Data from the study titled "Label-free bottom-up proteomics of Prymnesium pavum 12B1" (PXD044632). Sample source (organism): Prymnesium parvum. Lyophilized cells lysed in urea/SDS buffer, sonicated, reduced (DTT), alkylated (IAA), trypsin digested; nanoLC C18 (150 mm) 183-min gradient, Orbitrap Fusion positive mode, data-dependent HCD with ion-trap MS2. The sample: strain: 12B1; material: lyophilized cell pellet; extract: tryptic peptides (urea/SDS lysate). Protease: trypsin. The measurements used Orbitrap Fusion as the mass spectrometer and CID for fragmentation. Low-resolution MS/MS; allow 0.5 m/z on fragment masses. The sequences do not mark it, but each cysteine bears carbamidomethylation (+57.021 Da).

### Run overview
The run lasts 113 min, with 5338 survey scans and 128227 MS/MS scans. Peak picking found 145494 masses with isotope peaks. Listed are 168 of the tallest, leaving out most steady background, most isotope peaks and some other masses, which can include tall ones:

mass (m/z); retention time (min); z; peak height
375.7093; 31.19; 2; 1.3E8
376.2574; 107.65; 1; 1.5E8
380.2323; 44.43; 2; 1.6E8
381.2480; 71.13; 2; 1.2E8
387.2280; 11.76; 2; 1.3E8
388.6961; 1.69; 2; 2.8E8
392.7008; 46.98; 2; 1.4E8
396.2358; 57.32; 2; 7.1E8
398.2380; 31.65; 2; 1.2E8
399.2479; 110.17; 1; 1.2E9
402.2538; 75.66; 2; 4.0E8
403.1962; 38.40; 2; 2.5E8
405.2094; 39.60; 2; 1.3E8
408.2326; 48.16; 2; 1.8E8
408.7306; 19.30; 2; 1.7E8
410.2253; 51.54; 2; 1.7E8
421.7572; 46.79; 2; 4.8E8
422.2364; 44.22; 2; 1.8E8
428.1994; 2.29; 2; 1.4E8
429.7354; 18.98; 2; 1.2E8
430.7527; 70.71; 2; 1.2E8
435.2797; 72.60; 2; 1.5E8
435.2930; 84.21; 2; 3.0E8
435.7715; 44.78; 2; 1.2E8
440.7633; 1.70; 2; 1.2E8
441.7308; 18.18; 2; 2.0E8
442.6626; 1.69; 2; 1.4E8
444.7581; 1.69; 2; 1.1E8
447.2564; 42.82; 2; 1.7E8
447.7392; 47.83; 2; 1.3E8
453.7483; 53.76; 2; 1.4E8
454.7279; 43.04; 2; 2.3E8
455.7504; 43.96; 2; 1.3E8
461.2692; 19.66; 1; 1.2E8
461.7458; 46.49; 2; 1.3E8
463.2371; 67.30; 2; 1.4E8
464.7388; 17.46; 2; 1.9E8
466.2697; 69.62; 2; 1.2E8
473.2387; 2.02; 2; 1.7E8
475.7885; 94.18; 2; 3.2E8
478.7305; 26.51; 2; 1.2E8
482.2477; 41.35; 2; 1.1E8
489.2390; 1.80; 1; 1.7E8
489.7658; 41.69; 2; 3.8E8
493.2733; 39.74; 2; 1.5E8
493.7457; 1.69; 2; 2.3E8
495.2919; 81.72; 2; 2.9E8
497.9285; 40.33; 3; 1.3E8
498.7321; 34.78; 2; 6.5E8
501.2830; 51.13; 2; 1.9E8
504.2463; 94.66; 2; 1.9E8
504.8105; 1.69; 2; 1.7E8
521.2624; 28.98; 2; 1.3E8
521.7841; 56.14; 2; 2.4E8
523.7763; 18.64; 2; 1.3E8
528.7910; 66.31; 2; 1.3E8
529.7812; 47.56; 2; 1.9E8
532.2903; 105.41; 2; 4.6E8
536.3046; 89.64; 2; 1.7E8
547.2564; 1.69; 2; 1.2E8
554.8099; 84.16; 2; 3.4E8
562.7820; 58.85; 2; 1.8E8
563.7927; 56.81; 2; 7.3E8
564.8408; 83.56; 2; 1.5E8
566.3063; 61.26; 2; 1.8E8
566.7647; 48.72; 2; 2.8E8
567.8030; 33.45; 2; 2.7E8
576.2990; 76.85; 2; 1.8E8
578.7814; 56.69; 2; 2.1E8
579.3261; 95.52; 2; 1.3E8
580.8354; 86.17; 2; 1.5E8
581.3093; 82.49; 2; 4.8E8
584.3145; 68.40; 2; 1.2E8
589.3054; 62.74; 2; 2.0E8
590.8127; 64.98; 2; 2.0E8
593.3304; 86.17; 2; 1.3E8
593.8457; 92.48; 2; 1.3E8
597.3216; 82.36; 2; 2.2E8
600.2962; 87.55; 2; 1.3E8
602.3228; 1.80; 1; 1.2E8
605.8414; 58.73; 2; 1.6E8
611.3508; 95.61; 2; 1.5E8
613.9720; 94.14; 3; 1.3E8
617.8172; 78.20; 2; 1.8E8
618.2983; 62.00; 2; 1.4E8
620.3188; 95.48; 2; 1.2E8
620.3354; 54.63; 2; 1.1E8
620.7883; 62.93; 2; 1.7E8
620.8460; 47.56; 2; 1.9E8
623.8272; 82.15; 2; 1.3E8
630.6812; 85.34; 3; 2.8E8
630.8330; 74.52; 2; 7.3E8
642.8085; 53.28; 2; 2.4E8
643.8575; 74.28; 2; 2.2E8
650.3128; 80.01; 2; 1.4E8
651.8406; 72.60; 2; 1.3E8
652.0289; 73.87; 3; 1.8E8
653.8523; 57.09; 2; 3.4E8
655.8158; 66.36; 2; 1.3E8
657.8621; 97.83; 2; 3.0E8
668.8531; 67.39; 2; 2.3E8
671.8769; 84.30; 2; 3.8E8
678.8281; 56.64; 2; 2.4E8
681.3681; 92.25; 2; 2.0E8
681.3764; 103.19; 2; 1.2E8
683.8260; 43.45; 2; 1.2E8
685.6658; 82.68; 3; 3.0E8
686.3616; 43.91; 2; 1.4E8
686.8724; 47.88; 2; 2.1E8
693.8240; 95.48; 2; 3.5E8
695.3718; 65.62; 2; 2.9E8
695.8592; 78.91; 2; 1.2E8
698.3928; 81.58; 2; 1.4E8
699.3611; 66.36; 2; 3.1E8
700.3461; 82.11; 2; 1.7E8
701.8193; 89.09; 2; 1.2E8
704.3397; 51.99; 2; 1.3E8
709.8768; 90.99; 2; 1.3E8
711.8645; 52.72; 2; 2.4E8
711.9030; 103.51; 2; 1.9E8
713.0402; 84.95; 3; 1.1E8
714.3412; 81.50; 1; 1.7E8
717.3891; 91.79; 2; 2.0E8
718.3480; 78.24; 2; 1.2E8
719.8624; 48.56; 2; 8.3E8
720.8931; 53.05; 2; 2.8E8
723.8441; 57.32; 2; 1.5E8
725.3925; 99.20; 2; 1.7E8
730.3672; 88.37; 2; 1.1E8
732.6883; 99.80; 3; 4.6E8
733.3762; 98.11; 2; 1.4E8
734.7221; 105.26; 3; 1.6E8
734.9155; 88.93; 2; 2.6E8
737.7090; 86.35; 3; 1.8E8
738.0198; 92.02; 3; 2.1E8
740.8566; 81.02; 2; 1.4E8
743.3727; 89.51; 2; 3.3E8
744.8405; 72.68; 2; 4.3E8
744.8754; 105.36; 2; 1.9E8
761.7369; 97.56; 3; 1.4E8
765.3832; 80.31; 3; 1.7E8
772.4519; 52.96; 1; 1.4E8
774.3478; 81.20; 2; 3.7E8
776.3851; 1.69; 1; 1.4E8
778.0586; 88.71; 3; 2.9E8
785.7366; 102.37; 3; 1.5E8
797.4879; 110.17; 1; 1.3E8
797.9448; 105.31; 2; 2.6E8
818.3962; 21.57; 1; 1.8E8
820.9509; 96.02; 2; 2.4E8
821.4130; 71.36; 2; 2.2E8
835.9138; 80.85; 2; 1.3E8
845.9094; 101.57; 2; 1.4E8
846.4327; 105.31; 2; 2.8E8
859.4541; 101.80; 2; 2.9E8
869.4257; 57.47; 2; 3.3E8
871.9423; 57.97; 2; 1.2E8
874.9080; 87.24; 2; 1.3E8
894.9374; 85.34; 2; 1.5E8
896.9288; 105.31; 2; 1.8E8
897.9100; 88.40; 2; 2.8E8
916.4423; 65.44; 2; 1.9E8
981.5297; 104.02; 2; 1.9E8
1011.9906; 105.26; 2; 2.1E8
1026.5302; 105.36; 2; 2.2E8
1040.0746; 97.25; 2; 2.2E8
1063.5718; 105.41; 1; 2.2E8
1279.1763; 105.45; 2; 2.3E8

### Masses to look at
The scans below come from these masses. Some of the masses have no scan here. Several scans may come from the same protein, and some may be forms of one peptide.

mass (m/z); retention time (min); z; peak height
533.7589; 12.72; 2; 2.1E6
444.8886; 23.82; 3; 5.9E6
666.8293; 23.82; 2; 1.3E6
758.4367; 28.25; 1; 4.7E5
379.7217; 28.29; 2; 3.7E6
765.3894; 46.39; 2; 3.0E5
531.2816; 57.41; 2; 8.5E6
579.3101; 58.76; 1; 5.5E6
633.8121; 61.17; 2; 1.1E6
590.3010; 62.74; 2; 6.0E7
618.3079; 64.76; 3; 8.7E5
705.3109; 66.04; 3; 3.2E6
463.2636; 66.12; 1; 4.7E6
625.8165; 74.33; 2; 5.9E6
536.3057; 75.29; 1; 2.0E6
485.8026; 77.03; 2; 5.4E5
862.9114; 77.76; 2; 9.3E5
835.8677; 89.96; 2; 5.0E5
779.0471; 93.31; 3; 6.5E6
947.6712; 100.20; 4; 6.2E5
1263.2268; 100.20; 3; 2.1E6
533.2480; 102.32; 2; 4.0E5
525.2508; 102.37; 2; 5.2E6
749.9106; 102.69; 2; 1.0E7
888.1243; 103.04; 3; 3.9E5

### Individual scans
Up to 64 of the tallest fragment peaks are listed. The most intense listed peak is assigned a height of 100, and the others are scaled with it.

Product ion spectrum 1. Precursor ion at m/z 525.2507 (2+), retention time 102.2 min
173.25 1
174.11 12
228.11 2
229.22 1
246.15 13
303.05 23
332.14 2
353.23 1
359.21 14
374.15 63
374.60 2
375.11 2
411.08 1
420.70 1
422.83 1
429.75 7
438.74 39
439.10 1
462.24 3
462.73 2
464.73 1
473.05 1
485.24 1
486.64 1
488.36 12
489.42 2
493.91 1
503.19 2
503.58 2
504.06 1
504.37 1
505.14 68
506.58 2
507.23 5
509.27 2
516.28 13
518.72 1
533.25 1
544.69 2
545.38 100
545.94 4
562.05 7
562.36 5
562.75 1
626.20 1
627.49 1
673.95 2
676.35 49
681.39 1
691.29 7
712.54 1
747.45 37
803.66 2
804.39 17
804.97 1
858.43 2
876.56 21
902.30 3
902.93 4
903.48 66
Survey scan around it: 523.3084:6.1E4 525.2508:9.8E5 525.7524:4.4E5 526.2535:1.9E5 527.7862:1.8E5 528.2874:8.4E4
Ranked matches:
1. (ac)-MEAMGELVK, 0.99
Ions assigned: 545.38 -> y5+ | 505.14 -> b4+ | 903.48 -> b8+ | 374.15 -> b3+ | 676.35 -> y6+ | 438.74 -> y8++ | 747.45 -> y7+ | 303.05 -> b2+ | 876.56 -> y8+ | 804.39 -> b7+ | 359.21 -> y3+ | 516.28 -> prec-H2O++ | 246.15 -> y2+ | 488.36 -> y4+ | 174.11 -> b1+ | 429.75 -> y8-H2O++ | 562.05 -> b5+ | 691.29 -> b6+ | 228.11 -> y2-H2O+ | 489.42 -> y4+ M+1

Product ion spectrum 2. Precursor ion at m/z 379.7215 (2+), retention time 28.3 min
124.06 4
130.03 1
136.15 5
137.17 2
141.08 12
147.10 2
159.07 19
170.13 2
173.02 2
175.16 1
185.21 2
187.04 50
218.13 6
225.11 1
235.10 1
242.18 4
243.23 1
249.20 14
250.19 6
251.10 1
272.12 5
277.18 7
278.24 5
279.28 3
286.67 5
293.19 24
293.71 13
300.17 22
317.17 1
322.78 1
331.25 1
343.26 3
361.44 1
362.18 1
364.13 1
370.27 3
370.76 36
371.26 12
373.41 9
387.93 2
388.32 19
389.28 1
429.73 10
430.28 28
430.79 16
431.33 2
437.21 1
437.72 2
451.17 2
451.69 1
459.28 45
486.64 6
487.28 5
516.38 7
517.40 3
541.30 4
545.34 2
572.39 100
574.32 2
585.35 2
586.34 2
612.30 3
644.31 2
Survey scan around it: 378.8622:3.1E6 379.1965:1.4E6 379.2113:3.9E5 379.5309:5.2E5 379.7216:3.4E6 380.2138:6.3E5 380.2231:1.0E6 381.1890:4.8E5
Ranked matches:
1. GEIAGIAK, 0.90
Ions assigned: 572.39 -> y6+ | 187.04 -> b2+ | 459.28 -> y5+ | 370.76 -> prec-H2O++ | 300.17 -> b3+ | 388.32 -> y4+ | 159.07 -> a2+ | 218.13 -> y2+ | 286.67 -> y6++ | 272.12 -> a3+ | 541.30 -> b6+ | 612.30 -> b7+ | 370.27 -> y4-H2O+ | 389.28 -> y4+ M+1

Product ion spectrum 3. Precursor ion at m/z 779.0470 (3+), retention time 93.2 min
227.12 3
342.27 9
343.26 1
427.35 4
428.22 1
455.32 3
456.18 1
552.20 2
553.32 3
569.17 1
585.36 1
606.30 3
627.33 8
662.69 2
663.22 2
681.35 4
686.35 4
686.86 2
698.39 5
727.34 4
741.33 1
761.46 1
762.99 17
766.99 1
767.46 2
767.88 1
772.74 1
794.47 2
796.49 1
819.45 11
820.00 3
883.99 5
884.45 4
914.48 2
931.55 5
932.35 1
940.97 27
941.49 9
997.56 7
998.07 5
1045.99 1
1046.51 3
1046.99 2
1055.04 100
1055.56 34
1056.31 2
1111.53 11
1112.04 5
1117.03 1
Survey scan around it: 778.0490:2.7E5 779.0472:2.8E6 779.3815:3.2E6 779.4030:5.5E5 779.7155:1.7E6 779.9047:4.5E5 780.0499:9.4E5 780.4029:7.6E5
Ranked matches:
1. ILDINEIAELNADDKDTYNR, 0.99
Ions assigned: 1055.04 -> y18++ | 940.97 -> y16++ | 762.99 -> y13++ | 819.45 -> y14++ | 1111.53 -> y19++ | 342.27 -> b3+ | 997.56 -> y17++ | 883.99 -> y15++ | 698.39 -> b6+ | 427.35 -> a4+ | 727.34 -> y12++ | 681.35 -> b6-NH3+ | 227.12 -> b2+ | 553.32 -> y4+ | 455.32 -> b4+ | 606.30 -> y10++ | 794.47 -> b7-NH3+

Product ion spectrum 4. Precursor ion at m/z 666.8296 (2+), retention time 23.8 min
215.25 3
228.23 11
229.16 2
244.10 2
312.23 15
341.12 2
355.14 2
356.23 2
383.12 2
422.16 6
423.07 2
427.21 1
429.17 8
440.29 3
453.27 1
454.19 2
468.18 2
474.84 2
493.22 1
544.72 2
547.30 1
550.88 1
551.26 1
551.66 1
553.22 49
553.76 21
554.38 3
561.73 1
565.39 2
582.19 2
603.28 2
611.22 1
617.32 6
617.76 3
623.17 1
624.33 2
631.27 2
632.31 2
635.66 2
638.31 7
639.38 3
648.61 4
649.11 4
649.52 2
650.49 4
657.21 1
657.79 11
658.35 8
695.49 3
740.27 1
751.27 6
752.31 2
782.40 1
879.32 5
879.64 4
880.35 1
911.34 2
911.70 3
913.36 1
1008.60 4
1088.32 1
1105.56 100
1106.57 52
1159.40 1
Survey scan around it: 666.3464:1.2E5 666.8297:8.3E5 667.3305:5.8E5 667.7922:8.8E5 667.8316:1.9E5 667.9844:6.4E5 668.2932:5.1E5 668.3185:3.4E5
Ranked matches:
1. VKPEQLSESCR, 0.99
Ions assigned: 1105.56 -> y9+ | 1106.57 -> y9+ M+1 | 553.22 -> y9++ | 228.23 -> b2+ | 657.79 -> prec-H2O++ | 638.31 -> y5+ | 422.16 -> y3+ | 617.32 -> y10++ | 751.27 -> y6+ | 879.32 -> y7+ | 1008.60 -> y8+ | 695.49 -> b6+ | 440.29 -> y7++ | 639.38 -> y5+ M+1 | 911.70 -> b8+ | 423.07 -> y3+ M+1 | 454.19 -> b4+ | 752.31 -> y6+ M+1

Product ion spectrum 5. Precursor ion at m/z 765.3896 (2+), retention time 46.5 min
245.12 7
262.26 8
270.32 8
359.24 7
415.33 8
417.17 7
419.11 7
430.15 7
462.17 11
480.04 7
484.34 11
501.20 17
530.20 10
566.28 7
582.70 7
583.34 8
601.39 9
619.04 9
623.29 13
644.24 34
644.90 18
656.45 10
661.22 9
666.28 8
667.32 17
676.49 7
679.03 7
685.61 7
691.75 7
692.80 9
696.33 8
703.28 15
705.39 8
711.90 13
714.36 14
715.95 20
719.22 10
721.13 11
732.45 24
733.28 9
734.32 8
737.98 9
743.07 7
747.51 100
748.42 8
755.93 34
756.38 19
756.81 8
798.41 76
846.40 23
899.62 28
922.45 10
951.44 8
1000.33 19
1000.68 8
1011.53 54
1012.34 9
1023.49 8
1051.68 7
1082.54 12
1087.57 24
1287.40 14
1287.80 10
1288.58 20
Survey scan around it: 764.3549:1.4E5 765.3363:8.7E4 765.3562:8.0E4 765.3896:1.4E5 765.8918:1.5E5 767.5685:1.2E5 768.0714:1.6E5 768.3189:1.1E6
Ranked matches:
1. ISELSTTPNPTAGGGK, 0.90
Ions assigned: 798.41 -> y9+ | 755.93 -> prec-H2O++ | 899.62 -> y10+ | 732.45 -> b7+ | 1087.57 -> y12+ | 714.36 -> b7-H2O+ | 530.20 -> b5+ | 733.28 -> b7+ M+1 | 415.33 -> a4+ | 1000.68 -> y11+ | 1023.49 -> b10-NH3+

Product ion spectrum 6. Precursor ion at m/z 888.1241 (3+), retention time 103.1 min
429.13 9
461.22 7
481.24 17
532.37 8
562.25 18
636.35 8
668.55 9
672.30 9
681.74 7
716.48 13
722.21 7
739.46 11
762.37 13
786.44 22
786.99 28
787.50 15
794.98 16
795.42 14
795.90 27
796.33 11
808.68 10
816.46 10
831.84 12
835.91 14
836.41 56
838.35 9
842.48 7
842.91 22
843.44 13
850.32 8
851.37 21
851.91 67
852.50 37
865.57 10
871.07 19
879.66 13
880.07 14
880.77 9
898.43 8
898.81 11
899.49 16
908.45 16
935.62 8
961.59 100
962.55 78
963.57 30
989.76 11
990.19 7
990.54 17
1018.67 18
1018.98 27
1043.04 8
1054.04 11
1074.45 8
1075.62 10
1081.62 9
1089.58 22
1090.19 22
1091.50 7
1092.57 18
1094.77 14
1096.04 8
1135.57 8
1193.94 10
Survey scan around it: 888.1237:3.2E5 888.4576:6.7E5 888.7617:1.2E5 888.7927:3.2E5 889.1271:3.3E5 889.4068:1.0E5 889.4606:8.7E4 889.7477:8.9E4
Ranked matches:
1. GIESVAAGYSRPEAEALPLDIQFTK, 0.90
Ions assigned: 961.59 -> y8+ | 962.55 -> y8+ M+1 | 851.91 -> b17++ | 794.98 -> b16++ | 908.45 -> y16++ | 1054.04 -> y19++ | 989.76 -> y17++ | 935.62 -> b10+ | 636.35 -> y5+ | 842.48 -> b17-H2O++ | 1091.50 -> b11+

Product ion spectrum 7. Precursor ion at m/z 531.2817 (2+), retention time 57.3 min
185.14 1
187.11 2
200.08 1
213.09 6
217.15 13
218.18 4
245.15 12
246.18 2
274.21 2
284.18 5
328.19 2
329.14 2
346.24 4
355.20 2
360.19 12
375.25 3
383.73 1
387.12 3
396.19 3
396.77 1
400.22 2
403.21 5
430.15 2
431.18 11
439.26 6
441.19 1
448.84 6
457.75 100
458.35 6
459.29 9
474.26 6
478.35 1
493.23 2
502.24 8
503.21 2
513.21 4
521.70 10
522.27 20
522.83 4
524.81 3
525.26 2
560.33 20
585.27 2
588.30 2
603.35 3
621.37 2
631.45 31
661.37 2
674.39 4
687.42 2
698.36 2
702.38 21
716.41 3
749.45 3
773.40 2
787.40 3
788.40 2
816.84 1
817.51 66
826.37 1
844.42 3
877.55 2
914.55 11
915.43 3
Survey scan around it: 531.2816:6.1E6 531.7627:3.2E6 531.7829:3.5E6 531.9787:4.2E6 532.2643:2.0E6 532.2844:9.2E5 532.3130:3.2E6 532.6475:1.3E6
Ranked matches:
1. FPDAATLQAK, 0.99
Ions assigned: 457.75 -> y9++ | 817.51 -> y8+ | 631.45 -> y6+ | 702.38 -> y7+ | 560.33 -> y5+ | 522.27 -> prec-H2O++ | 217.15 -> a2+ | 245.15 -> b2+ | 360.19 -> b3+ | 914.55 -> y9+ | 431.18 -> b4+ | 459.29 -> y4+ | 502.24 -> b5+ | 474.26 -> a5+ | 403.21 -> a4+ | 218.18 -> y2+ | 346.24 -> y3+ | 603.35 -> b6+ | 915.43 -> b9+ | 844.42 -> b8+ | 716.41 -> b7+ | 585.27 -> b6-H2O+ | 698.36 -> b7-H2O+ | 329.14 -> y3-NH3+ | 503.21 -> b5+ M+1

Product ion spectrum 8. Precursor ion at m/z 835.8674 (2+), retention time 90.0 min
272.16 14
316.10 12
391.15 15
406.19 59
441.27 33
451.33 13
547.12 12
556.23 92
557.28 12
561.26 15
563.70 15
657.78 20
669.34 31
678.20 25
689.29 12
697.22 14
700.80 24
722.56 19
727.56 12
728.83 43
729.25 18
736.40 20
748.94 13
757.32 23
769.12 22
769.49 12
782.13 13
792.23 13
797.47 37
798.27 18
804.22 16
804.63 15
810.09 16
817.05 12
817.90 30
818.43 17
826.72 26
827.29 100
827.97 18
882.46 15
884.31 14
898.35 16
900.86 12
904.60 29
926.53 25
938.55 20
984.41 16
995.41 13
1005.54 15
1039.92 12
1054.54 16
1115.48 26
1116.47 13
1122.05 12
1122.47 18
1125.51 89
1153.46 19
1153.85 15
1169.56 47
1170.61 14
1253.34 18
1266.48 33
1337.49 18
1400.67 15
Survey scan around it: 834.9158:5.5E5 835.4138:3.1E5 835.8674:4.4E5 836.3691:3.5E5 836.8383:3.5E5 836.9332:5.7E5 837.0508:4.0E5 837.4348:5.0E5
Ranked matches:
1. DVTWDQEQIDM(ox)FK, 0.99
Ions assigned: 827.29 -> prec-H2O++ | 556.23 -> y4+ | 1169.56 -> y9+ | 728.83 -> y11++ | 797.47 -> y6+ | 441.27 -> y3+ | 669.34 -> y5+ | 1115.48 -> b9+ | 926.53 -> y7+ | 798.27 -> y6+ M+1 | 984.41 -> b8-H2O+ | 1054.54 -> y8+ | 1170.61 -> y9+ M+1 | 1116.47 -> b9+ M+1 | 316.10 -> b3+ | 557.28 -> y4+ M+1

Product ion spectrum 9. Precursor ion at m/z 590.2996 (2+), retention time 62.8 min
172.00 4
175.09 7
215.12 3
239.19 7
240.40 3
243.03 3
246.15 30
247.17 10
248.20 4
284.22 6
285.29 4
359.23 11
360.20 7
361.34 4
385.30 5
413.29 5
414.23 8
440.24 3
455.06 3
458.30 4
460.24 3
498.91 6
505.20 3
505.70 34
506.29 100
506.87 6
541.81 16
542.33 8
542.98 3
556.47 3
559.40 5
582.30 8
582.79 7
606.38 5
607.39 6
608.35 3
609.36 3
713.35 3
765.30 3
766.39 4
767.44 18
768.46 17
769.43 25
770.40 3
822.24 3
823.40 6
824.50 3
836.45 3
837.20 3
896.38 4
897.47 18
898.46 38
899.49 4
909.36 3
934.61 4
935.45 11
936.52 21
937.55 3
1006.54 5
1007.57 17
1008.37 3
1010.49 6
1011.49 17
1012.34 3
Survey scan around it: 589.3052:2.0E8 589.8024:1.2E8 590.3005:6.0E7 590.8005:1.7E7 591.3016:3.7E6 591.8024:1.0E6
Ranked matches: unassigned

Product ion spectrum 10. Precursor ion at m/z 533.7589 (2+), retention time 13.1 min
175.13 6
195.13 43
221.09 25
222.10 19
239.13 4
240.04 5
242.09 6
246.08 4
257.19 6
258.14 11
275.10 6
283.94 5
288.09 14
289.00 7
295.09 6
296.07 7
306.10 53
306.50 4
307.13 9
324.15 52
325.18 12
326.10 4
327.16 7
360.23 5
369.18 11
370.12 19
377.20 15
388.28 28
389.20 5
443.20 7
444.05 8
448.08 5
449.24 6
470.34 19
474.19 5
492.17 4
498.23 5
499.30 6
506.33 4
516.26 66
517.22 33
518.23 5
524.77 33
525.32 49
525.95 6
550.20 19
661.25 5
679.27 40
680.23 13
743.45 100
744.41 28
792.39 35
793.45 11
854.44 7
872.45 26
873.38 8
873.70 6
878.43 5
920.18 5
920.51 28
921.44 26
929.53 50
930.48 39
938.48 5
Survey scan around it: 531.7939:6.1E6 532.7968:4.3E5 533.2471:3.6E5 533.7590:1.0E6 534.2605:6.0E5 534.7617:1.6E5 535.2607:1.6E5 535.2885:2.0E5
Ranked matches:
1. HGEPEELQK, 0.99
Ions assigned: 743.45 -> y6+ | 306.10 -> b3-H2O+ | 324.15 -> b3+ | 929.53 -> y8+ | 195.13 -> b2+ | 679.27 -> b6+ | 792.39 -> b7+ | 524.77 -> prec-H2O++ | 388.28 -> y3+ | 744.41 -> y6+ M+1 | 920.51 -> b8+ | 872.45 -> y7+ | 550.20 -> b5+ | 680.23 -> b6+ M+1 | 258.14 -> y2-NH3+ | 793.45 -> b7+ M+1 | 873.38 -> y7+ M+1 | 296.07 -> a3+ | 854.44 -> y7-H2O+ | 257.19 -> y2-H2O+ | 275.10 -> y2+ | 499.30 -> y4-H2O+ | 661.25 -> b6-H2O+ | 389.20 -> y3+ M+1

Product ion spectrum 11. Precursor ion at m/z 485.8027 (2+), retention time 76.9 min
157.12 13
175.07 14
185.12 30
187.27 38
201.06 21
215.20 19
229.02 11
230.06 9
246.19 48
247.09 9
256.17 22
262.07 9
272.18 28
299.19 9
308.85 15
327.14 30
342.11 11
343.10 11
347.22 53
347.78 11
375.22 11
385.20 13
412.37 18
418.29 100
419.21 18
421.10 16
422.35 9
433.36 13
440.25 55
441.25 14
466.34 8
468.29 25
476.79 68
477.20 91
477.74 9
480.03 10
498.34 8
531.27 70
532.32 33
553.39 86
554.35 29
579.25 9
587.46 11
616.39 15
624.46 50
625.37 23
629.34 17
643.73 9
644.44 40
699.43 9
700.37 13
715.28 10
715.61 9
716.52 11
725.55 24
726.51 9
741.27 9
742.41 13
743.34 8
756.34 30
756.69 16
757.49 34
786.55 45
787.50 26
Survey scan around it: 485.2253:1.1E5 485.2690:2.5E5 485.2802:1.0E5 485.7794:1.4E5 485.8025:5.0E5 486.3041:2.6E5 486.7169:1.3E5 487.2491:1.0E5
Ranked matches:
1. ALAALLATAR, 0.99
Ions assigned: 418.29 -> y4+ | 477.20 -> prec-H2O++ | 553.39 -> b6+ | 531.27 -> y5+ | 440.25 -> b5+ | 347.22 -> y3+ | 624.46 -> b7+ | 246.19 -> y2+ | 786.55 -> y8+ | 644.44 -> y6+ | 532.32 -> y5+ M+1 | 185.12 -> b2+ | 327.14 -> b4+ | 554.35 -> b6+ M+1 | 787.50 -> y8+ M+1 | 725.55 -> b8+ | 625.37 -> b7+ M+1 | 256.17 -> b3+ | 419.21 -> y4+ M+1 | 175.07 -> y1+ | 441.25 -> b5+ M+1 | 157.12 -> a2+ or y1-H2O+ | 299.19 -> a4+ | 715.61 -> y7+ | 726.51 -> b8+ M+1

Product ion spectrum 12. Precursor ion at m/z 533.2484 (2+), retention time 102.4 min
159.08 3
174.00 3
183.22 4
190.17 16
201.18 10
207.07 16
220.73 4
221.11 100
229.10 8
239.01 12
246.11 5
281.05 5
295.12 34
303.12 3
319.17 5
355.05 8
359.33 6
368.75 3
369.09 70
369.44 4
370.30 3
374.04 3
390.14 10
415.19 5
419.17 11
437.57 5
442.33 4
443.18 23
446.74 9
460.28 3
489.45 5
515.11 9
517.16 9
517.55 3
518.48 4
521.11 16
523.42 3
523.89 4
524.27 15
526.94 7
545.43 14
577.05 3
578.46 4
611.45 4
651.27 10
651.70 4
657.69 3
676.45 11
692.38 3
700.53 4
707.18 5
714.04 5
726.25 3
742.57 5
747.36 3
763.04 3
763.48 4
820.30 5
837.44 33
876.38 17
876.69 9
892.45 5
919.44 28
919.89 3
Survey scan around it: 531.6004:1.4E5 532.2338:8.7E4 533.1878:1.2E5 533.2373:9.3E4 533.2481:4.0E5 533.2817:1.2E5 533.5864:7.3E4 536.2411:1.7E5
Against scan 1, this peptide measures about 16.00 Da heavier. The peaks in common include scan 1's y2+, y3+, y5+, y6+, y7+ and y8+. Shifted by that mass: that scan's b1+ to 190.17, b2+ to 319.17, b3+ to 390.14, b4+ to 521.11, b6+ to 707.18.
Ranked matches:
1. (ac)-M(ox)EAMGELVK, 0.65
2. (ac)-MEAM(ox)GELVK, 0.35
The fragments leave the site open.
Ions assigned (first sequence): 919.44 -> b8+ | 876.38 -> y8+ | 521.11 -> b4+ | 190.17 -> b1+ | 524.27 -> prec-H2O++ | 545.43 -> y5+ | 676.45 -> y6+ | 390.14 -> b3+ | 359.33 -> y3+ | 319.17 -> b2+ | 820.30 -> b7+ | 707.18 -> b6+ | 246.11 -> y2+ | 747.36 -> y7+

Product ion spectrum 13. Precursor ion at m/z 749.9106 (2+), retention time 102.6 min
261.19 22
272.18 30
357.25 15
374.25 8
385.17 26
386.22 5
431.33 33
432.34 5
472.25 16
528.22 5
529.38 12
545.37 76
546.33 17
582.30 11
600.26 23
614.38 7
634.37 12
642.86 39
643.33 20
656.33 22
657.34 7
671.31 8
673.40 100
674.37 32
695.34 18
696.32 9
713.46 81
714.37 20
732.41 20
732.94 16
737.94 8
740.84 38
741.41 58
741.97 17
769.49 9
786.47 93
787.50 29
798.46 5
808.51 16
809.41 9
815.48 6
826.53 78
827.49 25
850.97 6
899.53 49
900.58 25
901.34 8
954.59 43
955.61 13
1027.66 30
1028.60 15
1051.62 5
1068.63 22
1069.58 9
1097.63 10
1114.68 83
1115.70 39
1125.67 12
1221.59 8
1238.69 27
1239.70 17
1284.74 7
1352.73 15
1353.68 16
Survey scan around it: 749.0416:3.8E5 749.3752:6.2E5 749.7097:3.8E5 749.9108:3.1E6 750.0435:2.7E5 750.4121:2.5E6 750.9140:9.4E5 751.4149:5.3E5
Ranked matches:
1. DVGLSQLIQNGLNK, 0.99
Ions assigned: 673.40 -> y6+ | 786.47 -> y7+ | 1114.68 -> y10+ | 713.46 -> b7+ | 826.53 -> b8+ | 545.37 -> y5+ | 741.41 -> prec-H2O++ | 899.53 -> y8+ | 954.59 -> b9+ | 1115.70 -> y10+ M+1 | 642.86 -> y12++ | 431.33 -> y4+ | 674.37 -> y6+ M+1 | 1027.66 -> y9+ | 272.18 -> b3+ | 787.50 -> y7+ M+1 | 1238.69 -> b12+ | 385.17 -> b4+ | 900.58 -> y8+ M+1 | 827.49 -> b8+ M+1 | 600.26 -> b6+ | 656.33 -> y6-NH3+ | 261.19 -> y2+ | 1068.63 -> b10+ | 714.37 -> b7+ M+1 | 695.34 -> b7-H2O+ | 1239.70 -> b12+ M+1 | 546.33 -> y5+ M+1 | 472.25 -> b5+ | 808.51 -> b8-H2O+ | 1028.60 -> y9+ M+1 | 357.25 -> a4+ or y3-NH3+ | 1352.73 -> b13+ | 955.61 -> b9+ M+1 | 1125.67 -> b11+ | 582.30 -> b6-H2O+ | 1097.63 -> y10-NH3+ or a11+ | 696.32 -> b7-H2O+ M+1 | 809.41 -> b8-H2O+ M+1 | 1069.58 -> b10+ M+1 | 769.49 -> y7-NH3+ | 374.25 -> y3+ | 1221.59 -> b12-NH3+ | 614.38 -> y11++ | 1284.74 -> y12+ | 657.34 -> y6-NH3+ M+1 | 528.22 -> y5-NH3+ | 386.22 -> b4+ M+1 | 798.46 -> a8+ | 432.34 -> y4+ M+1 | 1051.62 -> b10-NH3+

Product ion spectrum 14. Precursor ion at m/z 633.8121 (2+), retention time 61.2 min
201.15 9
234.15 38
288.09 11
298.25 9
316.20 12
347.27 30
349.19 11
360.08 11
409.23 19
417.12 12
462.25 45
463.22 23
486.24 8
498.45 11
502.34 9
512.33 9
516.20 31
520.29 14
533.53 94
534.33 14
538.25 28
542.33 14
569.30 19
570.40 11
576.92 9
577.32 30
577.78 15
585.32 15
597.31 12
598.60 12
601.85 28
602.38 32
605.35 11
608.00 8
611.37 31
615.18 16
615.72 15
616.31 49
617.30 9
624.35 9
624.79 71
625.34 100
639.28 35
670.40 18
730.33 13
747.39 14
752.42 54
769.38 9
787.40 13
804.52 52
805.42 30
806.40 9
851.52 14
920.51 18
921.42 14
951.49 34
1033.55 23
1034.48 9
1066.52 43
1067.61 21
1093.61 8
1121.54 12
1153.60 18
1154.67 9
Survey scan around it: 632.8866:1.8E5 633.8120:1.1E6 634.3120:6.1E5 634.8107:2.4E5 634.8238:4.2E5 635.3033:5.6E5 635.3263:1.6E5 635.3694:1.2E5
Ranked matches:
1. ISDM(ox)GLTADISK, 0.99
Ions assigned: 624.79 -> prec-H2O++ | 804.52 -> y8+ | 462.25 -> y4+ | 1066.52 -> y10+ | 234.15 -> y2+ | 951.49 -> y9+ | 347.27 -> y3+ | 577.32 -> y11++ | 463.22 -> b4+ | 1033.55 -> b10+ | 1067.61 -> y10+ M+1 | 1153.60 -> y11+ | 920.51 -> b9+ | 747.39 -> y7+ | 520.29 -> b5+ | 787.40 -> b8-H2O+ | 316.20 -> b3+ | 605.35 -> a6+ | 288.09 -> a3+ | 298.25 -> b3-H2O+ | 1034.48 -> b10+ M+1 | 1154.67 -> y11+ M+1 | 201.15 -> b2+

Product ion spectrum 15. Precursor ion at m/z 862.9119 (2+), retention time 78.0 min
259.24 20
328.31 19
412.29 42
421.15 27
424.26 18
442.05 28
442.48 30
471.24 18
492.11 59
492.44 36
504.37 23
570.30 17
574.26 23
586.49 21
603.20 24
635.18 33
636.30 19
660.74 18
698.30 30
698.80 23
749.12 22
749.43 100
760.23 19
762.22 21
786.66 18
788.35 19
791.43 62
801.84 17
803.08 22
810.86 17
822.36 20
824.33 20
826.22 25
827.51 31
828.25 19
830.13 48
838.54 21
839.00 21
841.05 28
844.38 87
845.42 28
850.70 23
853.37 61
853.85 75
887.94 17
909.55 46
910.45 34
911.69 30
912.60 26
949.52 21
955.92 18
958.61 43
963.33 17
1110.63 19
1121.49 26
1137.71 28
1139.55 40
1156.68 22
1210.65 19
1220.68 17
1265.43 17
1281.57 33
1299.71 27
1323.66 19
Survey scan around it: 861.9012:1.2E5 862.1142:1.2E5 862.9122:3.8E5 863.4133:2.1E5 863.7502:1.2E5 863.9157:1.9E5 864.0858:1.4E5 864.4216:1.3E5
Ranked matches:
1. ADVSAGSGMTVYGSPLGR, 0.90
Ions assigned: 749.43 -> y7+ | 853.85 -> prec-H2O++ | 1139.55 -> b12+ | 1281.57 -> y13+ | 827.51 -> y17++ | 442.48 -> y4+ | 1137.71 -> y11+ | 1121.49 -> b12-H2O+ | 586.49 -> y6+ | 949.52 -> y9+ | 328.31 -> y3-NH3+ | 424.26 -> y4-H2O+ | 570.30 -> b7-H2O+

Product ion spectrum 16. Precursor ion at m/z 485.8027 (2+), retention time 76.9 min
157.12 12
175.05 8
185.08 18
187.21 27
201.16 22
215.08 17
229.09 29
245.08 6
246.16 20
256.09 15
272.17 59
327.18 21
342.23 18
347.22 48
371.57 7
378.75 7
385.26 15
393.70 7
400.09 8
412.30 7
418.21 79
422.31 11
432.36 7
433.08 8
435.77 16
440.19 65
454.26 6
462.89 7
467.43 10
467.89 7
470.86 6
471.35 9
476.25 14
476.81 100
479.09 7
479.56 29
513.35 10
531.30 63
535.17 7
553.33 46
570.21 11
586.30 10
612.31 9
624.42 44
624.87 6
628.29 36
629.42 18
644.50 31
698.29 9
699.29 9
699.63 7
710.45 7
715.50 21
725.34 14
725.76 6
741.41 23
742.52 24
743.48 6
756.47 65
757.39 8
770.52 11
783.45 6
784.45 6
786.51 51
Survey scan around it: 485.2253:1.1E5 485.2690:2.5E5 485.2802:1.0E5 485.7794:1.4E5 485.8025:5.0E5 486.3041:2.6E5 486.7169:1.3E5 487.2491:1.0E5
The same precursor as scan 11 and at about the same time. The peaks in common include scan 11's y1+, y2+, y3+, y4+, y5+, y6+, y7+ and y8+.
Ranked matches:
1. ALAALLATAR, 0.99
Ions assigned: 476.81 -> prec-H2O++ | 418.21 -> y4+ | 440.19 -> b5+ | 531.30 -> y5+ | 786.51 -> y8+ | 347.22 -> y3+ | 553.33 -> b6+ | 624.42 -> b7+ | 644.50 -> y6+ | 229.09 -> y2-NH3+ | 715.50 -> y7+ | 327.18 -> b4+ | 246.16 -> y2+ | 185.08 -> b2+ | 256.09 -> b3+ | 725.34 -> b8+ | 157.12 -> a2+ or y1-H2O+ | 422.31 -> b5-H2O+ | 513.35 -> y5-H2O+ | 175.05 -> y1+ | 393.70 -> y8++ | 412.30 -> a5+

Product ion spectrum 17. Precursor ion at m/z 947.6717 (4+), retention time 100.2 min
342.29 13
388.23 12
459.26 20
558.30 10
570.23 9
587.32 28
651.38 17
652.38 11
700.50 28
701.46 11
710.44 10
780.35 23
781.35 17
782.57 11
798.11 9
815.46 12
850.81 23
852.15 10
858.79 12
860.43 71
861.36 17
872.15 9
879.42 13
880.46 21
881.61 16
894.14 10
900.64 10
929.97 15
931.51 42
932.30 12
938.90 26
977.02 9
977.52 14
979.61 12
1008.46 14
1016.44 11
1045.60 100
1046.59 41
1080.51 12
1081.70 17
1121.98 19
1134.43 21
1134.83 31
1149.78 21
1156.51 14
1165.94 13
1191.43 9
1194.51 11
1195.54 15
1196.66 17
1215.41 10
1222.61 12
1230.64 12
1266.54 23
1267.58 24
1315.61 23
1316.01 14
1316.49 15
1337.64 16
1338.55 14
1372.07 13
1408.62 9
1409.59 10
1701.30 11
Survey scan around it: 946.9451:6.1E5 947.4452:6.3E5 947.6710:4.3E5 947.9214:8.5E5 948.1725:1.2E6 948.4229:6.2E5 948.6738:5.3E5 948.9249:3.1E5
Ranked matches:
1. VELPSCESDTDAHCVGEGADLSNEGINACLQALGAK, 0.99
Ions assigned: 1045.60 -> y10+ | 860.43 -> y8+ | 931.51 -> y9+ | 1046.59 -> y10+ M+1 | 587.32 -> y6+ | 700.50 -> y7+ | 1315.61 -> b25++ | 850.81 -> b15++ | 1149.78 -> y33+++ | 459.26 -> y5+ | 1121.98 -> b21++ | 861.36 -> y8+ M+1 | 1156.51 -> b22-H2O++ | 342.29 -> b3+ | 879.42 -> b16++ | 1372.07 -> b26++ | 1165.94 -> b22++ | 388.23 -> y4+ | 815.46 -> b7+ | 1222.61 -> b23++ | 1016.44 -> y20++ | 701.46 -> y7+ M+1

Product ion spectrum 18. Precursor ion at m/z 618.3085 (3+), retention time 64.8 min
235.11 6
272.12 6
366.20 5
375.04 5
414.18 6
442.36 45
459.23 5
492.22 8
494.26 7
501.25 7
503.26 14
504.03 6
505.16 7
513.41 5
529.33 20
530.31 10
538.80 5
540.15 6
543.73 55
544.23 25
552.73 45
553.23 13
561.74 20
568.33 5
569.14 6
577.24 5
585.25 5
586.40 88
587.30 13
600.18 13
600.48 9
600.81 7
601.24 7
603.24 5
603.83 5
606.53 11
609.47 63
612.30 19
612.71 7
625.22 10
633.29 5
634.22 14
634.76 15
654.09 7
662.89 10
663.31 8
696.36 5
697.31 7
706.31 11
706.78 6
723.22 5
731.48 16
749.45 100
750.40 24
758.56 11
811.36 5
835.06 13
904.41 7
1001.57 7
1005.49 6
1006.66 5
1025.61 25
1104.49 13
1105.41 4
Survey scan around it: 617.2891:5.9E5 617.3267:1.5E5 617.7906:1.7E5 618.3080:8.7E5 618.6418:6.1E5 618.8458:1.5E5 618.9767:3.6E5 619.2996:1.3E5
Against scan 15, the neutral mass is about 128.09 Da heavier. The peaks in common include scan 15's y4+, y6+ and y7+.
Ranked matches:
1. KADVSAGSGMTVYGSPLGR, 0.99
Ions assigned: 749.45 -> y7+ | 586.40 -> y6+ | 543.73 -> b12-H2O++ | 442.36 -> y4+ | 552.73 -> b12++ | 750.40 -> y7+ M+1 | 529.33 -> y5+ | 731.48 -> y7-H2O+ | 634.76 -> b13++ | 503.26 -> b11++ | 1104.49 -> b12+ | 587.30 -> y6+ M+1 | 706.31 -> b15++ | 662.89 -> b14++ | 501.25 -> b5+ | 904.41 -> b10+ | 414.18 -> b4+ | 1005.49 -> b11+ | 568.33 -> y6-H2O+ | 1006.66 -> b11+ M+1 | 811.36 -> b17++ | 1105.41 -> b12+ M+1

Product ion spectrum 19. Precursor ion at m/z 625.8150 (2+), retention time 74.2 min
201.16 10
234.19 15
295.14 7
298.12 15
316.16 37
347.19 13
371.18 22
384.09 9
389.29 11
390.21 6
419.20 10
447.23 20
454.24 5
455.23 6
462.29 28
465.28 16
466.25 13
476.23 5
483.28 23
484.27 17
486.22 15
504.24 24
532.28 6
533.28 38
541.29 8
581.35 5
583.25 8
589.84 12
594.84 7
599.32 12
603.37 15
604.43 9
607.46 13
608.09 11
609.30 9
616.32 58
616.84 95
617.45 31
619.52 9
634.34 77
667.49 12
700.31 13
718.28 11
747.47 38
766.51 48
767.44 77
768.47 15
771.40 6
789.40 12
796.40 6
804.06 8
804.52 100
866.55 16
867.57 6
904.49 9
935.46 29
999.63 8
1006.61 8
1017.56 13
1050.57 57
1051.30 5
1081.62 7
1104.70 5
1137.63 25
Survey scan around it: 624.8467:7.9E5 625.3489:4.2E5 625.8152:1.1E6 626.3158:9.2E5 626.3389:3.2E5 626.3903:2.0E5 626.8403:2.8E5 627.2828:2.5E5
Compared with scan 14, the neutral mass is about 15.99 Da lighter. Shared peaks include that scan's b2+, b3+, y2+, y3+, y4+, y7+ and y8+. Moved by the same mass: scan 14's b4+ to 447.23, b5+ to 504.24, b9+ to 904.49, b10+ to 1017.56, y9+ to 935.46.
Ranked matches:
1. ISDMGLTADISK, 0.99
Ions assigned: 804.52 -> y8+ | 616.84 -> prec-H2O++ | 634.34 -> y6+ | 1050.57 -> y10+ | 533.28 -> y5+ | 747.47 -> y7+ | 316.16 -> b3+ | 935.46 -> y9+ | 462.29 -> y4+ | 1137.63 -> y11+ | 504.24 -> b5+ | 447.23 -> b4+ | 486.22 -> b5-H2O+ | 234.19 -> y2+ | 298.12 -> b3-H2O+ | 347.19 -> y3+ | 700.31 -> b7-H2O+ | 1017.56 -> b10+ | 789.40 -> b8+ | 599.32 -> b6-H2O+ | 718.28 -> b7+ | 419.20 -> a4+ | 201.16 -> b2+ | 904.49 -> b9+ | 771.40 -> b8-H2O+ | 476.23 -> a5+ | 1104.70 -> b11+

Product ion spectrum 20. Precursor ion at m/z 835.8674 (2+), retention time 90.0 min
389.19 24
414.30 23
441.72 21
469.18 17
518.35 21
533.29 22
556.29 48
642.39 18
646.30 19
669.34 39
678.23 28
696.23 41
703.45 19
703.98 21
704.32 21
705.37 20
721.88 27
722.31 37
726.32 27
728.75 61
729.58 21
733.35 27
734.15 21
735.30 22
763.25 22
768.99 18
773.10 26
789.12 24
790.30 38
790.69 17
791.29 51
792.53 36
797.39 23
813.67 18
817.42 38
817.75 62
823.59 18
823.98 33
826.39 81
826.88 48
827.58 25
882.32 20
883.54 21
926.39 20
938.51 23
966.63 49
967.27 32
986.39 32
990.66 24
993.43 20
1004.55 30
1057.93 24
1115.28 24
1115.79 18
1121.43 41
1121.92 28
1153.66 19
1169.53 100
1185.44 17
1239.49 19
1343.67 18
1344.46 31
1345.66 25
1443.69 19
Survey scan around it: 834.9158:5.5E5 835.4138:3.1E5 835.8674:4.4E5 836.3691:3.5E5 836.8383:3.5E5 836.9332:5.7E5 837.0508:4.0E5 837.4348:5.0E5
The same precursor as scan 8 and at about the same time. Recurring here: scan 8's y4+, y5+, y6+, y7+, y9+ and y11++.
Ranked matches:
1. DVTWDQEQIDM(ox)FK, 0.99
Ions assigned: 1169.53 -> y9+ | 826.39 -> prec-H2O++ | 728.75 -> y11++ | 556.29 -> y4+ | 669.34 -> y5+ | 678.23 -> y10++ | 797.39 -> y6+ | 926.39 -> y7+

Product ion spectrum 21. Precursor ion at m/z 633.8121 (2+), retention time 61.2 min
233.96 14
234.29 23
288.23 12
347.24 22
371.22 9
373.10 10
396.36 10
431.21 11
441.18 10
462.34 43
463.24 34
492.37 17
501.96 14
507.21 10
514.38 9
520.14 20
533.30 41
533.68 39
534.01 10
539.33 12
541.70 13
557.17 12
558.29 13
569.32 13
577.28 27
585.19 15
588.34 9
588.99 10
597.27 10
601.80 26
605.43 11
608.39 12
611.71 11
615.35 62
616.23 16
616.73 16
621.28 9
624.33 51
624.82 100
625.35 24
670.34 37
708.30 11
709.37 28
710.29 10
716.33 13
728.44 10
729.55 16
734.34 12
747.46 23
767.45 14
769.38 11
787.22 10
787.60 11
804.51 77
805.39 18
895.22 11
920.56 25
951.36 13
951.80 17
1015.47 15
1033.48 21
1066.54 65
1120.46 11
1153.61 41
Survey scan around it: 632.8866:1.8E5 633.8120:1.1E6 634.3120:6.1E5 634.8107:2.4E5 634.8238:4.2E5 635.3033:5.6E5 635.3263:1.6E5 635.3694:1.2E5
Same precursor as scan 14 and at about the same time. Shared peaks include that scan's y2+, y3+, y4+, y7+, y8+, y10+, y11+ and y11++.
Ranked matches:
1. ISDM(ox)GLTADISK, 0.99
Ions assigned: 624.82 -> prec-H2O++ | 804.51 -> y8+ | 1066.54 -> y10+ | 615.35 -> b6-H2O+ | 462.34 -> y4+ | 533.30 -> y5+ | 1153.61 -> y11+ | 533.68 -> y10++ | 577.28 -> y11++ | 920.56 -> b9+ | 234.29 -> y2+ | 747.46 -> y7+ | 347.24 -> y3+ | 1033.48 -> b10+ | 520.14 -> b5+ | 616.23 -> b6-H2O+ M+1 | 1015.47 -> b10-H2O+ | 716.33 -> b7-H2O+ | 288.23 -> a3+ | 734.34 -> b7+

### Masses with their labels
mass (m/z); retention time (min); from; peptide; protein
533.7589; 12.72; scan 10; HGEPEELQK; Protein kinase domain-containing protein (A0AB34IQ98)
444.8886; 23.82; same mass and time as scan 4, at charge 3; VKPEQLSESCR; Uncharacterized protein (A0AB34K5Z0)
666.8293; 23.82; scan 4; VKPEQLSESCR; Uncharacterized protein (A0AB34K5Z0)
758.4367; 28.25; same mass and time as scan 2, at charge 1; GEIAGIAK; Uncharacterized protein (A0AB34K5Z0)
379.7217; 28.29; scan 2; GEIAGIAK; Uncharacterized protein (A0AB34K5Z0)
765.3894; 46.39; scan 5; ISELSTTPNPTAGGGK; Uncharacterized protein (A0AB34J030)
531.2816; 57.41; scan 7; FPDAATLQAK; Protein kinase domain-containing protein (A0AB34IQ98)
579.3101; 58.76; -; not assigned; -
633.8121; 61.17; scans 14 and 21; ISDM(ox)GLTADISK; Protein kinase domain-containing protein (A0AB34IQ98)
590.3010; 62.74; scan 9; not assigned; -
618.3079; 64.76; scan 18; KADVSAGSGMTVYGSPLGR; Protein kinase domain-containing protein (A0AB34IQ98)
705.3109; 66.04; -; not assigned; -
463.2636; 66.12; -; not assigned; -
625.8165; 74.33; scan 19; ISDMGLTADISK; Protein kinase domain-containing protein (A0AB34IQ98)
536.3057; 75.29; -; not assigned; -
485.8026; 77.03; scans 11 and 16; ALAALLATAR; Uncharacterized protein (A0AB34J030)
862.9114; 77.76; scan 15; ADVSAGSGMTVYGSPLGR; Protein kinase domain-containing protein (A0AB34IQ98)
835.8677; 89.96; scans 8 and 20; DVTWDQEQIDM(ox)FK; Protein kinase domain-containing protein (A0AB34IQ98)
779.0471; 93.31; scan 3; ILDINEIAELNADDKDTYNR; Uncharacterized protein (A0AB34K5Z0)
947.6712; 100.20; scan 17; VELPSCESDTDAHCVGEGADLSNEGINACLQALGAK; Uncharacterized protein (A0AB34K5Z0)
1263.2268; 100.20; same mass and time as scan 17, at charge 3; VELPSCESDTDAHCVGEGADLSNEGINACLQALGAK; Uncharacterized protein (A0AB34K5Z0)
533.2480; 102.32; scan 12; (ac)-M(ox)EAMGELVK (site uncertain); Protein kinase domain-containing protein (A0AB34IQ98)
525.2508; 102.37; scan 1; (ac)-MEAMGELVK; Protein kinase domain-containing protein (A0AB34IQ98)
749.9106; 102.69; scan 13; DVGLSQLIQNGLNK; Protein kinase domain-containing protein (A0AB34IQ98)
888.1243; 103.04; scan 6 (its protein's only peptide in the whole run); GIESVAAGYSRPEAEALPLDIQFTK; CDK5 regulatory subunit-associated protein 3 (A0AB34KBR9) (rests on one peptide)

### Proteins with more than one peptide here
- Scans 1, 7, 8, 10, 12, 13, 14, 15, 18, 19, 20 and 21: 8 peptides of Protein kinase domain-containing protein (AB1Y20_012103, A0AB34IQ98). These scans cover residues 1-23, 31-59, 283-294, 360-368 and 434-446 of its 484 residues.
- Scans 2, 3, 4 and 17: 4 peptides of Uncharacterized protein (AB1Y20_009951, A0AB34K5Z0). These scans cover residues 98-133, 175-185, 208-227 and 303-310 of its 323 residues.
- Scans 5, 11 and 16: 2 peptides of Uncharacterized protein (AB1Y20_005872, A0AB34J030). These scans cover residues 70-85 and 706-715 of its 2280 residues.